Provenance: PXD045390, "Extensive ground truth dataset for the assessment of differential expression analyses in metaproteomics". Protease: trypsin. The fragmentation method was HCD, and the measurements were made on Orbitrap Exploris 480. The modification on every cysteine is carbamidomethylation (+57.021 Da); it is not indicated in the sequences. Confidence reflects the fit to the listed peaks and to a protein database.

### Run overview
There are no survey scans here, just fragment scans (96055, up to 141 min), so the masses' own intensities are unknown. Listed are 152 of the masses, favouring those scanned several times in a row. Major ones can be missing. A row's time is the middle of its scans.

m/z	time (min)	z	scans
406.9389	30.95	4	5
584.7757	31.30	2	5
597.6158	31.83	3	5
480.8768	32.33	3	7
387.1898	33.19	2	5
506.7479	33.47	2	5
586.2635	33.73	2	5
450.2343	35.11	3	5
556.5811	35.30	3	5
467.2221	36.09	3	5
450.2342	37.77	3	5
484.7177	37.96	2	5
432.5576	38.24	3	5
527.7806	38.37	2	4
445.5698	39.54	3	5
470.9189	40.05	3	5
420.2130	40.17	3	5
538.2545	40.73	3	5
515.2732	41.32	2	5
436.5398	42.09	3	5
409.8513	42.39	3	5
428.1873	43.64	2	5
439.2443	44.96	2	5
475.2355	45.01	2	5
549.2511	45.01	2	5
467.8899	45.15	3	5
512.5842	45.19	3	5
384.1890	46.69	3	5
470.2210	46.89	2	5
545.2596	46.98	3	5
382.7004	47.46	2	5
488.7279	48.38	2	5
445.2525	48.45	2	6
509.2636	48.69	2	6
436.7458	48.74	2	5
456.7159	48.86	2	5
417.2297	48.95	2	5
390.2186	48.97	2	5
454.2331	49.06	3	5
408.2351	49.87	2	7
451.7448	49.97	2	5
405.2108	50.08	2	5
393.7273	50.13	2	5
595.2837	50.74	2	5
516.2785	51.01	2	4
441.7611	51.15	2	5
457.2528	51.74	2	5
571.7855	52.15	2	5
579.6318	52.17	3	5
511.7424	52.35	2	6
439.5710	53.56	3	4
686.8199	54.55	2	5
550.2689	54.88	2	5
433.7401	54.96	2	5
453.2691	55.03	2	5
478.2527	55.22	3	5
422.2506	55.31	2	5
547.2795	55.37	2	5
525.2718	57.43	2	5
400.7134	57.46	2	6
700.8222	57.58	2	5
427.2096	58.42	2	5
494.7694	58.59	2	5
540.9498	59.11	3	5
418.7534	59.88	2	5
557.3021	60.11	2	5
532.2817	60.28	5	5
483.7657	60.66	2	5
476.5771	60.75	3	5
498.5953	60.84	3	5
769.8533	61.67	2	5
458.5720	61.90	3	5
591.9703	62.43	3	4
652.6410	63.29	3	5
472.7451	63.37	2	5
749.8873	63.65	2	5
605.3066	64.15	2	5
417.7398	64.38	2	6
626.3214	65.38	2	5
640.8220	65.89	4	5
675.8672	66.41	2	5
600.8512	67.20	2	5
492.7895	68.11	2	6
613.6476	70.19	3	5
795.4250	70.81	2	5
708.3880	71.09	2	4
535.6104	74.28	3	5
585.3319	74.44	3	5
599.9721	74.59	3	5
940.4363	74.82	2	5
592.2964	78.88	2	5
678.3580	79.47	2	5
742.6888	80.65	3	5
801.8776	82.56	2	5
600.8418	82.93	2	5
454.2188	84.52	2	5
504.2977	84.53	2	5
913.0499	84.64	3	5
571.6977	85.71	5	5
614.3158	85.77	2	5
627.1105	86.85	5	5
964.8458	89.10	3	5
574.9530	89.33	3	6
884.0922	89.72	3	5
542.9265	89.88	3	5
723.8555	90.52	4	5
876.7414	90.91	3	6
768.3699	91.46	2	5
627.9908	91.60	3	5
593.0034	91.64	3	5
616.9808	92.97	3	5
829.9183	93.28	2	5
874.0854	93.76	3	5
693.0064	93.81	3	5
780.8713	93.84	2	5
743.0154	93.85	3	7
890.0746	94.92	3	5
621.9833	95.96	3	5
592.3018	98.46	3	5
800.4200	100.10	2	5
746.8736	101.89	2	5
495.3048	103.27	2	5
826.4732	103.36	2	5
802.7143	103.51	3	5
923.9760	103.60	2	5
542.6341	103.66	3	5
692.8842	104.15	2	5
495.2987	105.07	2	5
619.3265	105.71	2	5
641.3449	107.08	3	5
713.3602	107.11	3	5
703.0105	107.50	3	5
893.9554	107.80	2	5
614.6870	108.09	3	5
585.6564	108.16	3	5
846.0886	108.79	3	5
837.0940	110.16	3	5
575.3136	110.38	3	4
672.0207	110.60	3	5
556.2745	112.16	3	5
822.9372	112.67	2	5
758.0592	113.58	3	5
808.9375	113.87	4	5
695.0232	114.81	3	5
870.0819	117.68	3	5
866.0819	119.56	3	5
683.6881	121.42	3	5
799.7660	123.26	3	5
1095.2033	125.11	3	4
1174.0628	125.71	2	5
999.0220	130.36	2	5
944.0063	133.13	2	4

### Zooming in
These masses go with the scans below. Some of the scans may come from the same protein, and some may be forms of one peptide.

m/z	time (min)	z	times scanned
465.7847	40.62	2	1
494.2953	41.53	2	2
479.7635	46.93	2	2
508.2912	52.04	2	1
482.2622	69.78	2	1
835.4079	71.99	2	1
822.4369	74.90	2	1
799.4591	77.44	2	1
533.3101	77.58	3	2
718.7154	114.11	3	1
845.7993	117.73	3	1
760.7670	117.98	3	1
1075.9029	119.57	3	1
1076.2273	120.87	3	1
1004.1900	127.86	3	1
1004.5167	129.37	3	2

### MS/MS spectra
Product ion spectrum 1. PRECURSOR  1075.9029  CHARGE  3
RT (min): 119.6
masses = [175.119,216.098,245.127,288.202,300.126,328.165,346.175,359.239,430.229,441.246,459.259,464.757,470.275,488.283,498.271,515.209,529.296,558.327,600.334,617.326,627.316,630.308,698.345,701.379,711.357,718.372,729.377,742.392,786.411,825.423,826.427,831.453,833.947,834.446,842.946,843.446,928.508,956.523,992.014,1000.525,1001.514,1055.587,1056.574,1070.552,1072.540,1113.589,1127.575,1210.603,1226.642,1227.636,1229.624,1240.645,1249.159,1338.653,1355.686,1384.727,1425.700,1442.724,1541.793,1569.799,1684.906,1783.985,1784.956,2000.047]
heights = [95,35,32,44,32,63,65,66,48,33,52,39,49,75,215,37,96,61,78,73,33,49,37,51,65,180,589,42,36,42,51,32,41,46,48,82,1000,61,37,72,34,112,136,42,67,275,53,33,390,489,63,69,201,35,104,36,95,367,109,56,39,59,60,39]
Assignment: SKDVVAEPPFGVPFTLVSQNGQPITEEALR (99%)
Protein: Sco copper chaperone family protein (RL3288, Q1ME52, Rhizobium johnstonii)
Labelled peaks: 175.119 [y1], 216.098 [internal SQ], 245.127 [internal PF], 288.202 [y2], 328.165 [internal PFT-H2O], 346.175 [internal PFT], 359.239 [y3], 430.229 [b4], 459.259 [internal PFTL], 464.757 [y8^2+], 470.275 [y4-H2O], 488.283 [y4], 498.271 [internal PPFGV], 529.296 [b5], 558.327 [internal PFTLV], 600.334 [b6], 617.326 [y5], 701.379 [a7], 711.357 [b7-H2O], 718.372 [y6], 729.377 [b7], 786.411 [b15^2+], 826.427 [b8], 831.453 [y7], 833.947 [b16-H2O^2+], 834.446 [b16-NH3^2+], 842.946 [b16^2+], 843.446 [b16^2+ isotope], 928.508 [y8], 992.014 [y18-NH3^2+], 1000.525 [y18^2+], 1056.574 [y9], 1070.552 [b10], 1113.589 [y10], 1127.575 [b11], 1210.603 [y11-NH3], 1226.642 [b12], 1227.636 [y11], 1240.645 [y23-NH3^2+], 1249.159 [y23^2+], 1338.653 [y12-NH3], 1355.686 [y12], 1425.700 [y13-NH3], 1442.724 [y13], 1541.793 [y14], 1684.906 [b16], 2000.047 [y18]

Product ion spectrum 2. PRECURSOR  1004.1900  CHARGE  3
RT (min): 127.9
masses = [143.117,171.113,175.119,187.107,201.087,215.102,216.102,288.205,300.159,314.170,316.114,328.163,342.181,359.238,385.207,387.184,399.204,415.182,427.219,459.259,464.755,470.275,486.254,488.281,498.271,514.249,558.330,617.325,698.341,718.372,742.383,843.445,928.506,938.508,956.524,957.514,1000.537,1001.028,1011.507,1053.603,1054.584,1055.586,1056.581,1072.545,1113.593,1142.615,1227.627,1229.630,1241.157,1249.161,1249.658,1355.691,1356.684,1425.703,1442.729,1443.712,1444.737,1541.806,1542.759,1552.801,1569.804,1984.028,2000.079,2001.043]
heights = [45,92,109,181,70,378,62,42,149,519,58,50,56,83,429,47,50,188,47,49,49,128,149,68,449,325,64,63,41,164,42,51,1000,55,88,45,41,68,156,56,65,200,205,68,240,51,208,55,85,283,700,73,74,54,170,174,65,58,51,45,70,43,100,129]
Relative to scan 1, the neutral mass is about 215.14 Da lighter. Recurring here: that scan's y10, y11, y12, y13, y14, y18, y18^2+ and y23^2+. Moved by the same mass: that scan's b7 to 514.249 (b5 here), b12 to 1011.507 (b10 here).
Assignment: DVVAEPPFGVPFTLVSQNGQPITEEALR (99%)
Protein: Sco copper chaperone family protein (RL3288, Q1ME52, Rhizobium johnstonii)
Labelled peaks: 143.117 [internal VA-CO], 171.113 [internal VA], 175.119 [y1], 187.107 [a2], 201.087 [internal AE], 215.102 [b2], 288.205 [y2], 300.159 [y5-H2O^2+], 314.170 [b3], 342.181 [internal PPF], 359.238 [y3], 385.207 [b4], 399.204 [internal PPFG], 459.259 [internal PFTL], 464.755 [y8^2+], 470.275 [y4-H2O], 486.254 [a5], 488.281 [y4], 498.271 [internal PPFGV], 514.249 [b5], 558.330 [internal PFTLV], 617.325 [y5], 718.372 [y6], 928.506 [y8], 1000.537 [y18^2+], 1011.507 [b10], 1056.581 [y9], 1113.593 [y10], 1227.627 [y11], 1249.161 [y23^2+], 1249.658 [y23^2+ isotope], 1355.691 [y12], 1356.684 [b13], 1425.703 [y13-NH3], 1442.729 [y13], 1541.806 [y14], 2000.079 [y18]

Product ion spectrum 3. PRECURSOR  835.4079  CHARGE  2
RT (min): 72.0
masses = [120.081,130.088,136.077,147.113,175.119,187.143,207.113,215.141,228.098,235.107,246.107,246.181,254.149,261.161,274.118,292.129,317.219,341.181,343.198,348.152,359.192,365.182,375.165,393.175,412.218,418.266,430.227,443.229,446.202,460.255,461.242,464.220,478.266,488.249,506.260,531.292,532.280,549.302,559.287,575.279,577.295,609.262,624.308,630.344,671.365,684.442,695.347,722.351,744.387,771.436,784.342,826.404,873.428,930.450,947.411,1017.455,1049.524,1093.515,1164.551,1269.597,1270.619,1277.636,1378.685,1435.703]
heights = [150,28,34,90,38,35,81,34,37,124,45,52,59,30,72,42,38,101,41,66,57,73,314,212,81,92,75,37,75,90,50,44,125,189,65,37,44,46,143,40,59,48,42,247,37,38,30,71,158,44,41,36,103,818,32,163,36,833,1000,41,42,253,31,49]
Assignment: FSGTIAYGENPDTAVK (99%)
Protein: Sco copper chaperone family protein (RL3288, Q1ME52, Rhizobium johnstonii)
Labelled peaks: 120.081 [imm F], 130.088 [y1-NH3], 136.077 [imm Y], 147.113 [y1], 207.113 [a2], 228.098 [internal SGT-H2O], 235.107 [b2], 246.107 [internal SGT], 246.181 [y2], 274.118 [b3-H2O], 292.129 [b3], 317.219 [y3], 343.198 [internal GTIA], 359.192 [internal SGTI], 365.182 [a4], 375.165 [b4-H2O], 393.175 [b4], 418.266 [y4], 478.266 [a5], 488.249 [b5-H2O], 506.260 [b5], 549.302 [a6], 559.287 [b6-H2O], 577.295 [b6], 630.344 [y6], 722.351 [b7-H2O], 744.387 [y7], 826.404 [precursor-H2O^2+], 873.428 [y8], 930.450 [y9], 1093.515 [y10], 1164.551 [y11], 1277.636 [y12], 1378.685 [y13], 1435.703 [y14]

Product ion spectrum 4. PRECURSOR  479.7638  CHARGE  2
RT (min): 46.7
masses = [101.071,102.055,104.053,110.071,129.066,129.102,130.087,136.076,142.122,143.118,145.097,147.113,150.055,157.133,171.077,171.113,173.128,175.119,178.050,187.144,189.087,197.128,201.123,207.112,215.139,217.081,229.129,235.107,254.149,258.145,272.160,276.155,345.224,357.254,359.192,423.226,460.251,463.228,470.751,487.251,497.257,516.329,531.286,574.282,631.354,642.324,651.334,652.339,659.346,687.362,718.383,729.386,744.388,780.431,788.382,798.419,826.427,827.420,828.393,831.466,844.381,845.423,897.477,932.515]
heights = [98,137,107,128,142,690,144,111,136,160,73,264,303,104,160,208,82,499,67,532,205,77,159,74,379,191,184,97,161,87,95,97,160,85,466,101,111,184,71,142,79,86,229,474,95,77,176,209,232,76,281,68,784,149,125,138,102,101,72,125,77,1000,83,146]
Assignment: ITGISGAPDK (99%)
Protein: Sco copper chaperone family protein (RL3288, Q1ME52, Rhizobium johnstonii)
Labelled peaks: 129.102 [y1-H2O], 130.087 [y1-NH3], 147.113 [y1], 187.144 [a2], 197.128 [b2-H2O], 215.139 [b2], 254.149 [b3-H2O], 258.145 [internal GIS], 272.160 [b3], 359.192 [y3], 423.226 [y9^2+], 487.251 [y5], 574.282 [y6], 687.362 [y7], 744.388 [y8], 827.420 [y9-H2O]
Looks chimeric with: TDTSVTLSDAAAKR, 3+, precursor 479.25. Ions: 175.119 [y1], 217.081 [b2], 631.354 [y6], 718.383 [y7], 831.466 [y8], 932.515 [y9]

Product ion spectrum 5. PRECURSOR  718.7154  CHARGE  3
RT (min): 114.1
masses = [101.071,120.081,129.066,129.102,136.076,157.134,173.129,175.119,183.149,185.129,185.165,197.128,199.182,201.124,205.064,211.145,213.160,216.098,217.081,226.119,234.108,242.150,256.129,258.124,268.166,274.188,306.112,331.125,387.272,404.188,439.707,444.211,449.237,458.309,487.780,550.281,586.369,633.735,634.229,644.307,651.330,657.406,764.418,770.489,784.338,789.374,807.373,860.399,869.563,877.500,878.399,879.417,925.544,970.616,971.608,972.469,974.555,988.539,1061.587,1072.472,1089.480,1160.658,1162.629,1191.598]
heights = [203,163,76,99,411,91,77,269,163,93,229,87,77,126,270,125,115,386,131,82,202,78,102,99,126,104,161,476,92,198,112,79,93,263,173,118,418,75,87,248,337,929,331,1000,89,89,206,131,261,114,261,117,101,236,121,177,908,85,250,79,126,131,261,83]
Assignment: no reliable match
A peptide near this m/z would explain some peaks: M[Oxidation]GTPQLYALTSPLLTTSSGAK, 3+, precursor 718.38. Ions: 205.064 [b2], 306.112 [b3], 449.237 [y5], 550.281 [y6], 644.307 [b6], 651.330 [y7], 764.418 [y8], 807.373 [b7], 877.500 [y9], 974.555 [y10], 1061.587 [y11], 1162.629 [y12]

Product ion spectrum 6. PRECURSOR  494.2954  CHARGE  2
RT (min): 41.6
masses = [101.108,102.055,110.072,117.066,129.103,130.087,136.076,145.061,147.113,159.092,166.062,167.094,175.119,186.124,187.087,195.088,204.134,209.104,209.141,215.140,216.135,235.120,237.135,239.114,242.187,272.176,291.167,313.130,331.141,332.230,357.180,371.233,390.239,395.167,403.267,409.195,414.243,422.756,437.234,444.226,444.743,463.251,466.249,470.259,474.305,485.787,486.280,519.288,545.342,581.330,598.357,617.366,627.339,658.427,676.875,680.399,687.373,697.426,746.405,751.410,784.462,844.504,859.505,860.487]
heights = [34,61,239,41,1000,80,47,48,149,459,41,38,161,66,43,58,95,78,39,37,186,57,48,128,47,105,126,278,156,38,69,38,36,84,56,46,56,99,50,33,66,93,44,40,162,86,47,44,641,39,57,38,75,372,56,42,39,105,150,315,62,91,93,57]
Assignment: KLENLVSKG (90%)
Protein: Sco copper chaperone family protein (RL3288, Q1ME52, Rhizobium johnstonii)
Labelled peaks: 101.108 [a1], 102.055 [imm E], 186.124 [y2-H2O], 204.134 [y2], 242.187 [b2], 291.167 [y3], 371.233 [b3], 390.239 [y4], 485.787 [precursor-NH3^2+], 581.330 [b5-NH3], 598.357 [b5], 617.366 [y6], 680.399 [b6-NH3], 697.426 [b6], 746.405 [y7], 784.462 [b7]

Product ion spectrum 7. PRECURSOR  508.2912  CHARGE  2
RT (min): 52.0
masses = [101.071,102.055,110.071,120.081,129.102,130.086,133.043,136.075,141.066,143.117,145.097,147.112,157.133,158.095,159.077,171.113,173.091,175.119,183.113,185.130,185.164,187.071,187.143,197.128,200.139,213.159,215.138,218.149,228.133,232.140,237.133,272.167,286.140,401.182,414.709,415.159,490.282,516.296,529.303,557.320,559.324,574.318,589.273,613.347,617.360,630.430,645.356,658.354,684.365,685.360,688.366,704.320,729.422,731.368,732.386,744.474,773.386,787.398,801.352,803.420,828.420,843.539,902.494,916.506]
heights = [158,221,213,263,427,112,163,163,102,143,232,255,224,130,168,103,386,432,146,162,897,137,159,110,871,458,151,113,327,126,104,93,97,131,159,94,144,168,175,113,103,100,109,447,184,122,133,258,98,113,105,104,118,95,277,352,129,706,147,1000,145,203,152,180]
Assignment: IVASAAGIDAK (99%)
Protein: Flagellar M-ring protein (fliF, Q1MLG4, Rhizobium johnstonii)
Labelled peaks: 129.102 [y1-H2O], 130.086 [y1-NH3], 147.112 [y1], 185.164 [a2], 200.139 [y2-H2O], 213.159 [b2], 218.149 [y2], 286.140 [internal GID], 574.318 [y6], 645.356 [y7], 732.386 [y8], 803.420 [y9], 902.494 [y10]

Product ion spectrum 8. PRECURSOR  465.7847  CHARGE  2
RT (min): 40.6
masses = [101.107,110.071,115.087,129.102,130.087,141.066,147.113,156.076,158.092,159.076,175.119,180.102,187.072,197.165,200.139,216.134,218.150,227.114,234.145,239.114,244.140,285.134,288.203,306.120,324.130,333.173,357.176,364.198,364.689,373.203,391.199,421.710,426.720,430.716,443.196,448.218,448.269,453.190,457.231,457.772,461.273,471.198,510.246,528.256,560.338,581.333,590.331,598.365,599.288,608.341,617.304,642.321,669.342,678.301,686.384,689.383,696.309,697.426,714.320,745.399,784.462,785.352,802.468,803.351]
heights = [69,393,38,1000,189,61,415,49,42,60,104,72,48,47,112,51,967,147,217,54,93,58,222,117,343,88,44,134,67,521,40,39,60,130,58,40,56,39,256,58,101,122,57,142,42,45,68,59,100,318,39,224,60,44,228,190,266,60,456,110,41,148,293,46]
Compared with scan 6, this peptide measures about 57.02 Da lighter. Shared peaks include scan 6's b6 and b7. Moved by the same mass: that scan's y2 to 147.113 (y1 here), y3 to 234.145 (y2 here), y6 to 560.338 (y5 here), y7 to 689.383 (y6 here).
Assignment: KLENLVSK (99%)
Protein: Sco copper chaperone family protein (RL3288, Q1ME52, Rhizobium johnstonii)
Labelled peaks: 101.107 [a1], 129.102 [y1-H2O], 130.087 [y1-NH3], 147.113 [y1], 216.134 [y2-H2O], 234.145 [y2], 560.338 [y5], 581.333 [b5-NH3], 689.383 [y6], 697.426 [b6], 784.462 [b7], 802.468 [y7]

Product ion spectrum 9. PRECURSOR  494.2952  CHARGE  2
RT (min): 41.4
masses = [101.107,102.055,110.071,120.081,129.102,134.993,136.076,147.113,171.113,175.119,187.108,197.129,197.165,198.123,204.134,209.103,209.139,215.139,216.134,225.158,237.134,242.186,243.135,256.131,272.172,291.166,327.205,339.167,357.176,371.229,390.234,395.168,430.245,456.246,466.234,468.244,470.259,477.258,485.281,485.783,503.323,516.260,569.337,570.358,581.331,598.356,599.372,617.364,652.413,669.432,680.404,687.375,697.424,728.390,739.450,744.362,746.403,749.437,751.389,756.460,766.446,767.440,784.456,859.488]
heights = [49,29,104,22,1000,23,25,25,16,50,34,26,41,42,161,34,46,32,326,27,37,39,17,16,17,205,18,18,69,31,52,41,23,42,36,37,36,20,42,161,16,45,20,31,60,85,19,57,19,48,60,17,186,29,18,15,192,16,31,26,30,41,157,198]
Same precursor as scan 6 and at about the same time. The peaks in common include scan 6's b5, b6, b7, y2, y3, y4, y6 and y7.
Assignment: KLENLVSKG (99%)
Protein: Sco copper chaperone family protein (RL3288, Q1ME52, Rhizobium johnstonii)
Labelled peaks: 101.107 [a1], 102.055 [imm E], 187.108 [y2-NH3], 198.123 [internal SK-H2O], 204.134 [y2], 215.139 [internal LE-CO], 216.134 [internal SK], 225.158 [b2-NH3], 242.186 [b2], 243.135 [internal LE], 291.166 [y3], 327.205 [internal NLV], 339.167 [internal LEN-H2O], 357.176 [internal LEN], 371.229 [b3], 390.234 [y4], 430.245 [y8^2+], 456.246 [internal ENLV], 468.244 [b4-NH3], 470.259 [internal LENL], 485.783 [precursor-NH3^2+], 503.323 [y5], 570.358 [a5], 581.331 [b5-NH3], 598.356 [b5], 617.364 [y6], 669.432 [a6], 680.404 [b6-NH3], 697.424 [b6], 728.390 [y7-H2O], 746.403 [y7], 756.460 [a7], 766.446 [b7-H2O], 784.456 [b7], 859.488 [y8]

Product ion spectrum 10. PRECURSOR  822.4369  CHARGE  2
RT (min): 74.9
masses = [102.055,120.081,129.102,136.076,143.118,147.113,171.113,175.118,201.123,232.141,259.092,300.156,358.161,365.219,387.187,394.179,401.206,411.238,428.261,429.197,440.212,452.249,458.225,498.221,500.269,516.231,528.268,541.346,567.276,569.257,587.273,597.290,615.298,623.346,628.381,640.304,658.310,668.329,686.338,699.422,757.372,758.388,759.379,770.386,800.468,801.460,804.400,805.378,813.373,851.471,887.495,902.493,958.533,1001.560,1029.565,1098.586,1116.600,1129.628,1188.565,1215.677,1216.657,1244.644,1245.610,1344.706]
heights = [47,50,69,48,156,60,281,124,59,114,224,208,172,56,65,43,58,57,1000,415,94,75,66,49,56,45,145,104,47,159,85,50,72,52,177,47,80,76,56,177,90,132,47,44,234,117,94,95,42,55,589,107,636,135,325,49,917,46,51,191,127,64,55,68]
Assignment: AVEEVSAASTASIPVGR (99%)
Protein: Short-chain dehydrogenase (pRL120119, Q1M4Y6, Rhizobium johnstonii)
Labelled peaks: 102.055 [imm E], 143.118 [a2], 171.113 [b2], 175.118 [y1], 201.123 [internal SI], 232.141 [y2], 259.092 [internal EE], 300.156 [b3], 358.161 [internal VEE], 387.187 [internal EVSA], 401.206 [a4], 411.238 [y4-NH3], 428.261 [y4], 429.197 [b4], 500.269 [a5], 528.268 [b5], 541.346 [y5], 597.290 [b6-H2O], 615.298 [b6], 628.381 [y6], 668.329 [b7-H2O], 686.338 [b7], 699.422 [y7], 757.372 [b8], 800.468 [y8], 887.495 [y9], 958.533 [y10], 1029.565 [y11], 1098.586 [y12-H2O], 1116.600 [y12], 1215.677 [y13], 1344.706 [y14]

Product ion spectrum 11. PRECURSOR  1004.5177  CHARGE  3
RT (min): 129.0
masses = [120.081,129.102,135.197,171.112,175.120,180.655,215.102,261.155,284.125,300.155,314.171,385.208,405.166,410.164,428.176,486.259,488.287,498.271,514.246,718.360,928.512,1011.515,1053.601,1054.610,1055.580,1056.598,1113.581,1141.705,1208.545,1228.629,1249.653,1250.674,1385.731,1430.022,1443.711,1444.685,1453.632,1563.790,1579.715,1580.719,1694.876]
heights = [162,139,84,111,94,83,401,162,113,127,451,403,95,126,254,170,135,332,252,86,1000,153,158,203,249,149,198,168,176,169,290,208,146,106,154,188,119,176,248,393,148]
Relative to scan 2, this peptide measures about 0.98 Da heavier. Recurring here: scan 2's b3, b4, b5, b10, y1, y4, y8 and y10. Shifted by that mass, divided by the ion's charge: that scan's y11 to 1228.629, y13 to 1443.711, y23^2+ to 1249.653.
Assignment: DVVAEPPFGVPFTLVSQN[Deamidated]GQPITEEALR (90%)
Protein: Sco copper chaperone family protein (RL3288, Q1ME52, Rhizobium johnstonii)
Labelled peaks: 120.081 [imm F], 171.112 [internal VA], 175.120 [y1], 215.102 [b2], 300.155 [internal VAE], 314.171 [b3], 385.208 [b4], 486.259 [a5], 488.287 [y4], 498.271 [internal PPFGV], 514.246 [b5], 928.512 [y8], 1011.515 [b10], 1113.581 [y10], 1228.629 [y11], 1249.653 [y23^2+], 1443.711 [y13]

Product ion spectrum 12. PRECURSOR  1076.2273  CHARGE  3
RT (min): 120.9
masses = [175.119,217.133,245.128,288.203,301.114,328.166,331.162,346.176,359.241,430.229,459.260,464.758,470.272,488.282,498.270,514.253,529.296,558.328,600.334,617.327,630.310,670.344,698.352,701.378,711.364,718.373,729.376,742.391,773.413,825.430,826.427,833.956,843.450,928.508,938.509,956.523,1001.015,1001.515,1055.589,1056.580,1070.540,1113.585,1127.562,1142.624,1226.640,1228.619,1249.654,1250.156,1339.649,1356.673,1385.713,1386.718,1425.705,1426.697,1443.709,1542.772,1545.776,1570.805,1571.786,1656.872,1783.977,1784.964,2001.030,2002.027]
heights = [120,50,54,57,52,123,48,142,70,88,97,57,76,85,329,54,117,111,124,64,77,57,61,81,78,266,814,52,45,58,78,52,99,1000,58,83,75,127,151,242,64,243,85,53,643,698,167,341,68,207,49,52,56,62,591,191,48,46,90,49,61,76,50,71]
Against scan 1, the neutral mass is about 0.97 Da heavier. Shared peaks include that scan's y3, y4, y5, y6, y8, y8^2+, y9 and y10. Shifted by that mass: scan 1's y11 to 1228.619, y12 to 1356.673, y13 to 1443.709, y14 to 1542.772, y18 to 2001.030.
Assignment: SKDVVAEPPFGVPFTLVSQN[Deamidated]GQPITEEALR (99%)
Protein: Sco copper chaperone family protein (RL3288, Q1ME52, Rhizobium johnstonii)
Labelled peaks: 175.119 [y1], 217.133 [internal PF-CO], 245.128 [internal PF], 288.203 [y2], 301.114 [internal QN[Deamidated]G], 328.166 [internal PFT-H2O], 331.162 [b3], 346.176 [internal PFT], 359.241 [y3], 430.229 [b4], 459.260 [internal PFTL], 464.758 [y8^2+], 470.272 [y4-H2O], 488.282 [y4], 498.270 [internal PPFGV], 529.296 [b5], 558.328 [internal PFTLV], 600.334 [b6], 617.327 [y5], 701.378 [a7], 711.364 [b7-H2O], 718.373 [y6], 729.376 [b7], 826.427 [b8], 833.956 [b16-H2O^2+], 928.508 [y8], 1001.015 [y18^2+], 1001.515 [y18^2+ isotope], 1056.580 [y9], 1070.540 [b10], 1113.585 [y10], 1127.562 [b11], 1226.640 [b12], 1228.619 [y11], 1249.654 [y23^2+], 1250.156 [y23^2+ isotope], 1339.649 [y12-NH3], 1356.673 [y12], 1425.705 [y13-H2O], 1426.697 [y13-NH3], 1443.709 [y13], 1542.772 [y14], 1571.786 [b15], 1783.977 [b17], 2001.030 [y18], 2002.027 [y18 isotope]

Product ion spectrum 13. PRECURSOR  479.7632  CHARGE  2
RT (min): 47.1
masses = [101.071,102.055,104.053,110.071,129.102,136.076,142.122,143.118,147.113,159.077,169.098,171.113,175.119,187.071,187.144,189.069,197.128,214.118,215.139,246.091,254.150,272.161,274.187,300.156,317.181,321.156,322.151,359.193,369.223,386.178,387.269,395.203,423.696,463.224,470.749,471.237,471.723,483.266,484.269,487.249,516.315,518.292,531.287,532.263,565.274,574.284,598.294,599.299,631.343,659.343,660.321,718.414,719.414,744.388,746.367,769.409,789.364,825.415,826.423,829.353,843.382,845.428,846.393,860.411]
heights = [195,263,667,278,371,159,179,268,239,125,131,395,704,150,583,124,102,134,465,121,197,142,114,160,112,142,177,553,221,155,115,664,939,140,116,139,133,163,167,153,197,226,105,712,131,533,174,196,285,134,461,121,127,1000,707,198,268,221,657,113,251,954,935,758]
The same precursor as scan 4 and at about the same time. The peaks in common include that scan's b2, b3, y1, y3, y5, y6 and y8.
Assignment: ITGISGAPDK (99%)
Protein: Sco copper chaperone family protein (RL3288, Q1ME52, Rhizobium johnstonii)
Labelled peaks: 129.102 [y1-H2O], 147.113 [y1], 187.144 [a2], 197.128 [b2-H2O], 215.139 [b2], 254.150 [b3-H2O], 272.161 [b3], 359.193 [y3], 487.249 [y5], 574.284 [y6], 744.388 [y8], 845.428 [y9]
Looks chimeric with: VNDDELVR, 2+, precursor 480.24. Ions: 175.119 [y1], 214.118 [b2], 274.187 [y2], 387.269 [y3], 516.315 [y4], 631.343 [y5], 746.367 [y6], 860.411 [y7]

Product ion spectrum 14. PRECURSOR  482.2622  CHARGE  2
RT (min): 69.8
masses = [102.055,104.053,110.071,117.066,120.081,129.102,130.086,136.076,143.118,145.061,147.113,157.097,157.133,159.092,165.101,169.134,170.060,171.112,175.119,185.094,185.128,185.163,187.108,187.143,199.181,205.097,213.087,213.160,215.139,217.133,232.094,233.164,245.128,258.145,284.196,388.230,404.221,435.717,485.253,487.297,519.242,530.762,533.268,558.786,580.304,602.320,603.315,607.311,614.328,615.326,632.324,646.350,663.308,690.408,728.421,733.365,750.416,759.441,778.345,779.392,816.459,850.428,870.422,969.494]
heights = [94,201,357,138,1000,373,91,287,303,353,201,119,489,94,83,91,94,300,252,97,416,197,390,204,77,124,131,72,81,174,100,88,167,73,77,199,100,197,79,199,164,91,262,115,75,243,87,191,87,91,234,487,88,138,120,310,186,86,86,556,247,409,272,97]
Assignment: IAFLDEQK (98%)
Protein: Short-chain dehydrogenase (pRL120119, Q1M4Y6, Rhizobium johnstonii)
Labelled peaks: 102.055 [imm E], 120.081 [imm F], 129.102 [y1-H2O], 130.086 [y1-NH3], 147.113 [y1], 157.133 [a2], 185.128 [b2], 258.145 [y2-NH3], 519.242 [y4], 632.324 [y5], 779.392 [y6], 850.428 [y7]
Looks chimeric with: SGSPFVHMDVGGVR, 3+, precursor 482.24. Ions: 145.061 [b2], 175.119 [y1], 232.094 [b3], 388.230 [y4], 487.297 [y5], 733.365 [y7], 870.422 [y8], 969.494 [y9]

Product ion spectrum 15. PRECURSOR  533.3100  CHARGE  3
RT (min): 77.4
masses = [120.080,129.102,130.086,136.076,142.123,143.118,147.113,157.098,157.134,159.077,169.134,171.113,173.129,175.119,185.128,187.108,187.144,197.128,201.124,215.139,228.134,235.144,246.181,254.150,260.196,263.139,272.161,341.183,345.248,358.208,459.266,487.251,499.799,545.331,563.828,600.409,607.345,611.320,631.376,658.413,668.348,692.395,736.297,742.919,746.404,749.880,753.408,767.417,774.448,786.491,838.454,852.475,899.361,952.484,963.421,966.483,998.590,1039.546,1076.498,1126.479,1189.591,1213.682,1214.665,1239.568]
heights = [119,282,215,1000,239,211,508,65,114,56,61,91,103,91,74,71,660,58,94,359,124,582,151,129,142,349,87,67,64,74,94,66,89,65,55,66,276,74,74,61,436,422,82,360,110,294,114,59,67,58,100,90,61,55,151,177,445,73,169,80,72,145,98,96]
Compared with scan 4, this peptide measures about 639.40 Da heavier. Recurring here: that scan's b2, b3 and y1. Shifted by that mass, divided by the ion's charge: scan 4's y3 to 998.590 (y9 here), y6 to 1213.682 (y12 here), y9^2+ to 742.919 (y15^2+ here).
Assignment: ITGISGAPDKIAEVVK (99%)
Protein: Sco copper chaperone family protein (RL3288, Q1ME52, Rhizobium johnstonii)
Labelled peaks: 129.102 [y1-H2O], 130.086 [y1-NH3], 147.113 [y1], 173.129 [y3^2+], 187.144 [a2], 197.128 [b2-H2O], 215.139 [b2], 246.181 [y2], 254.150 [b3-H2O], 272.161 [b3], 341.183 [internal PDK], 345.248 [y3], 499.799 [y9^2+], 545.331 [y5], 563.828 [y11^2+], 607.345 [y12^2+], 658.413 [y6], 692.395 [y14^2+], 742.919 [y15^2+], 998.590 [y9], 1213.682 [y12]

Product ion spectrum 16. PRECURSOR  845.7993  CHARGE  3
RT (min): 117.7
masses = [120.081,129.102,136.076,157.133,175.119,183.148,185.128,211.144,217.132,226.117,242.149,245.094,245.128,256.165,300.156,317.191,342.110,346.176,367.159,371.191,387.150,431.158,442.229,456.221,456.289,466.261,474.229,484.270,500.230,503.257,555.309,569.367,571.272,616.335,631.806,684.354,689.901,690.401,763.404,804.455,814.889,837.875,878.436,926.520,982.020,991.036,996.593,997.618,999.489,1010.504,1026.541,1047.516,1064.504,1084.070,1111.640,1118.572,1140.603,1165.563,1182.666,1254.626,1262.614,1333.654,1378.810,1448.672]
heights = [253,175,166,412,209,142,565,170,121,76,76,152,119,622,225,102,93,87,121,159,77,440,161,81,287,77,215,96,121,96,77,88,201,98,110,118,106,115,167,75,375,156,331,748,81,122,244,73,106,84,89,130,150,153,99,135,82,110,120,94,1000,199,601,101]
Assignment: ALALDAEPFTQPVADGELKLPAIR (99%)
Protein: 3-dehydroshikimate dehydratase (pRL110074, Q1M6W3, Rhizobium johnstonii)
Labelled peaks: 120.081 [imm F], 157.133 [a2], 175.119 [y1], 183.148 [internal LP-CO], 185.128 [b2], 211.144 [internal LP], 217.132 [internal PF-CO], 226.117 [internal QP], 245.128 [internal PF], 256.165 [b3], 300.156 [internal ALD], 346.176 [internal PFT], 371.191 [internal ALDA], 456.289 [y4], 466.261 [b5-H2O], 474.229 [internal PFTQ], 484.270 [b5], 555.309 [b6], 569.367 [y5], 684.354 [b7], 689.901 [y13^2+], 690.401 [y13^2+ isotope], 763.404 [b8-H2O], 804.455 [y15^2+], 926.520 [y17^2+], 982.020 [y18-H2O^2+], 991.036 [y18^2+], 1026.541 [y19^2+], 1084.070 [y20^2+], 1111.640 [y10], 1140.603 [y21^2+], 1182.666 [y11], 1254.626 [b12], 1378.810 [y13]

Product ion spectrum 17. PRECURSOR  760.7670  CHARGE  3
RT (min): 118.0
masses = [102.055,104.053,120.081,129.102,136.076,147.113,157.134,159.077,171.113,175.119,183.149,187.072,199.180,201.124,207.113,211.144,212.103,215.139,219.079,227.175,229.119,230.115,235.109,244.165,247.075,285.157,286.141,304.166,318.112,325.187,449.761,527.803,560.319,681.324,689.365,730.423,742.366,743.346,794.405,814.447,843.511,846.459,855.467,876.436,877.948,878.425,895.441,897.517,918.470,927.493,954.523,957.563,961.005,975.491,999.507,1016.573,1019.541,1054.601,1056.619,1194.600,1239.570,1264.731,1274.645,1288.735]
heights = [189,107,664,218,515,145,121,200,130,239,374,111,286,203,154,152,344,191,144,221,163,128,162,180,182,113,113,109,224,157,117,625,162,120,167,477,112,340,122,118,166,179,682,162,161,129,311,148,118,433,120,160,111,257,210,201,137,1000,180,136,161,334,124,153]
Assignment: IITSTSSGVVAPIPNLGLSNALR (90%)
Protein: Short-chain dehydrogenase (pRL120119, Q1M4Y6, Rhizobium johnstonii)
Labelled peaks: 175.119 [y1], 199.180 [a2], 227.175 [b2], 285.157 [internal NLG], 325.187 [internal IPN], 527.803 [y10^2+], 560.319 [y5], 730.423 [y7], 843.511 [y8], 846.459 [b9], 957.563 [y9], 1016.573 [b11], 1054.601 [y10], 1264.731 [y12]
Looks chimeric with: FREGLDSLGLGEITLQSFGDK, 3+, precursor 761.40. Ions: 147.113 [y1], 681.324 [y6], 794.405 [y7], 918.470 [b8], 975.491 [b9], 1194.600 [y11], 1274.645 [b12]

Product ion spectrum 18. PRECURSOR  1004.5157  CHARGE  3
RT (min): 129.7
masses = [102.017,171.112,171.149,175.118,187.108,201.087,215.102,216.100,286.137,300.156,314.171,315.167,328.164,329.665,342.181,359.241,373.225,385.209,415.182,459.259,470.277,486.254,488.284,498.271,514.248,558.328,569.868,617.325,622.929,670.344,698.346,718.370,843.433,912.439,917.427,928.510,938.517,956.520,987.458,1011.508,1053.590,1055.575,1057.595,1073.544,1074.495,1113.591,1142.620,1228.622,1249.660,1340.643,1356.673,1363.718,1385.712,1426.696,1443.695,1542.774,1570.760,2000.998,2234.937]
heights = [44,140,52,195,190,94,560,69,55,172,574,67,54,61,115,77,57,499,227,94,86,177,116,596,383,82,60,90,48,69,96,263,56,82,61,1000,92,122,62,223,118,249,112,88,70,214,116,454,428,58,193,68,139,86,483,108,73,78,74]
Same precursor as scan 11. The peaks in common include that scan's b10, y1, y4, y8, y10, y11, y13 and y23^2+.
Assignment: DVVAEPPFGVPFTLVSQN[Deamidated]GQPITEEALR (99%)
Protein: Sco copper chaperone family protein (RL3288, Q1ME52, Rhizobium johnstonii)
Labelled peaks: 171.112 [internal VA], 175.118 [y1], 187.108 [a2], 201.087 [internal AE], 215.102 [b2], 300.156 [y5-H2O^2+], 314.171 [b3], 315.167 [internal VSQ], 342.181 [internal PPF], 359.241 [y3], 385.209 [b4], 459.259 [internal PFTL], 470.277 [y4-H2O], 486.254 [a5], 488.284 [y4], 498.271 [internal PPFGV], 514.248 [b5], 558.328 [internal PFTLV], 617.325 [y5], 718.370 [y6], 912.439 [b9], 928.510 [y8], 1011.508 [b10], 1113.591 [y10], 1228.622 [y11], 1249.660 [y23^2+], 1356.673 [b13], 1426.696 [y13-NH3], 1443.695 [y13], 1542.774 [y14], 2000.998 [y18]

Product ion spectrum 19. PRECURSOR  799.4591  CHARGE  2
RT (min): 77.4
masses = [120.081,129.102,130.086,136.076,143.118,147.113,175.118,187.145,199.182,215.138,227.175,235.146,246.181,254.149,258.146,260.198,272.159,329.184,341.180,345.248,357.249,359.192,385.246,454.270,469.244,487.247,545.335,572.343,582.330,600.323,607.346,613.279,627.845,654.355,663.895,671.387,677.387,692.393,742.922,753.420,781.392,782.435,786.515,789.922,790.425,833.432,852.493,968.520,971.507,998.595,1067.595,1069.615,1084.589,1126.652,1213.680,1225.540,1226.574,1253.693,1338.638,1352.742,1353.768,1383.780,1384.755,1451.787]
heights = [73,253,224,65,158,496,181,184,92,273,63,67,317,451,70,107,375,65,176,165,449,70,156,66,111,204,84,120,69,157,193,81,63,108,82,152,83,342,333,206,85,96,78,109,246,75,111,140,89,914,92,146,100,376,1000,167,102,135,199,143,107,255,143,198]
The same neutral mass as scan 15, in a different charge state and at about the same time. Recurring here: that scan's y2, y3, y5, y9, y12, y12^2+, y14^2+ and y15^2+.
Assignment: ITGISGAPDKIAEVVK (99%)
Protein: Sco copper chaperone family protein (RL3288, Q1ME52, Rhizobium johnstonii)
Labelled peaks: 129.102 [y1-H2O], 130.086 [y1-NH3], 147.113 [y1], 187.145 [a2], 215.138 [b2], 246.181 [y2], 254.149 [b3-H2O], 258.146 [internal GIS], 272.159 [b3], 329.184 [internal ISGA], 341.180 [internal PDK], 345.248 [y3], 357.249 [a4], 359.192 [internal TGIS], 385.246 [b4], 454.270 [b5-H2O], 545.335 [y5], 572.343 [a7], 582.330 [b7-H2O], 600.323 [b7], 607.346 [y12^2+], 663.895 [y13^2+], 692.393 [y14^2+], 742.922 [y15^2+], 786.515 [y7], 998.595 [y9], 1069.615 [y10], 1126.652 [y11], 1213.680 [y12], 1253.693 [b13], 1352.742 [b14], 1383.780 [y14], 1451.787 [b15]

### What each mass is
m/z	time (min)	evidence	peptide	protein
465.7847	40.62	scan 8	KLENLVSK	Sco copper chaperone family protein (Q1ME52)
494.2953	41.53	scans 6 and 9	KLENLVSKG	Sco copper chaperone family protein (Q1ME52)
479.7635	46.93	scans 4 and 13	ITGISGAPDK	Sco copper chaperone family protein (Q1ME52)
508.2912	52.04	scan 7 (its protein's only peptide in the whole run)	IVASAAGIDAK	fliF (rests on one peptide)
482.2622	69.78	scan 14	IAFLDEQK	Short-chain dehydrogenase (Q1M4Y6)
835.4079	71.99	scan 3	FSGTIAYGENPDTAVK	Sco copper chaperone family protein (Q1ME52)
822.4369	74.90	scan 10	AVEEVSAASTASIPVGR	Short-chain dehydrogenase (Q1M4Y6)
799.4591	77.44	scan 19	ITGISGAPDKIAEVVK	Sco copper chaperone family protein (Q1ME52)
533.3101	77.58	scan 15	ITGISGAPDKIAEVVK	Sco copper chaperone family protein (Q1ME52)
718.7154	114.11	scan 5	unknown	-
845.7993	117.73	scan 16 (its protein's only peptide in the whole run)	ALALDAEPFTQPVADGELKLPAIR	3-dehydroshikimate dehydratase (Q1M6W3) (rests on one peptide)
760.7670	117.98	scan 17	IITSTSSGVVAPIPNLGLSNALR	Short-chain dehydrogenase (Q1M4Y6)
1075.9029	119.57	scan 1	SKDVVAEPPFGVPFTLVSQNGQPITEEALR	Sco copper chaperone family protein (Q1ME52)
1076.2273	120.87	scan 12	SKDVVAEPPFGVPFTLVSQN[Deamidated]GQPITEEALR	Sco copper chaperone family protein (Q1ME52)
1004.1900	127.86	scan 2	DVVAEPPFGVPFTLVSQNGQPITEEALR	Sco copper chaperone family protein (Q1ME52)
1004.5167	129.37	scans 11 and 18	DVVAEPPFGVPFTLVSQN[Deamidated]GQPITEEALR	Sco copper chaperone family protein (Q1ME52)

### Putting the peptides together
- Scans 1, 2, 3, 4, 6, 8, 9, 11, 12, 13, 15, 18 and 19: 7 peptides of Sco copper chaperone family protein (RL3288, Q1ME52, Rhizobium johnstonii). These scans cover residues 31-60, 126-141 and 178-202 of its 202 residues.
- Scans 10, 14 and 17: 3 peptides of Short-chain dehydrogenase (pRL120119, Q1M4Y6, Rhizobium johnstonii). These scans cover residues 138-160, 194-201 and 208-224 of its 261 residues.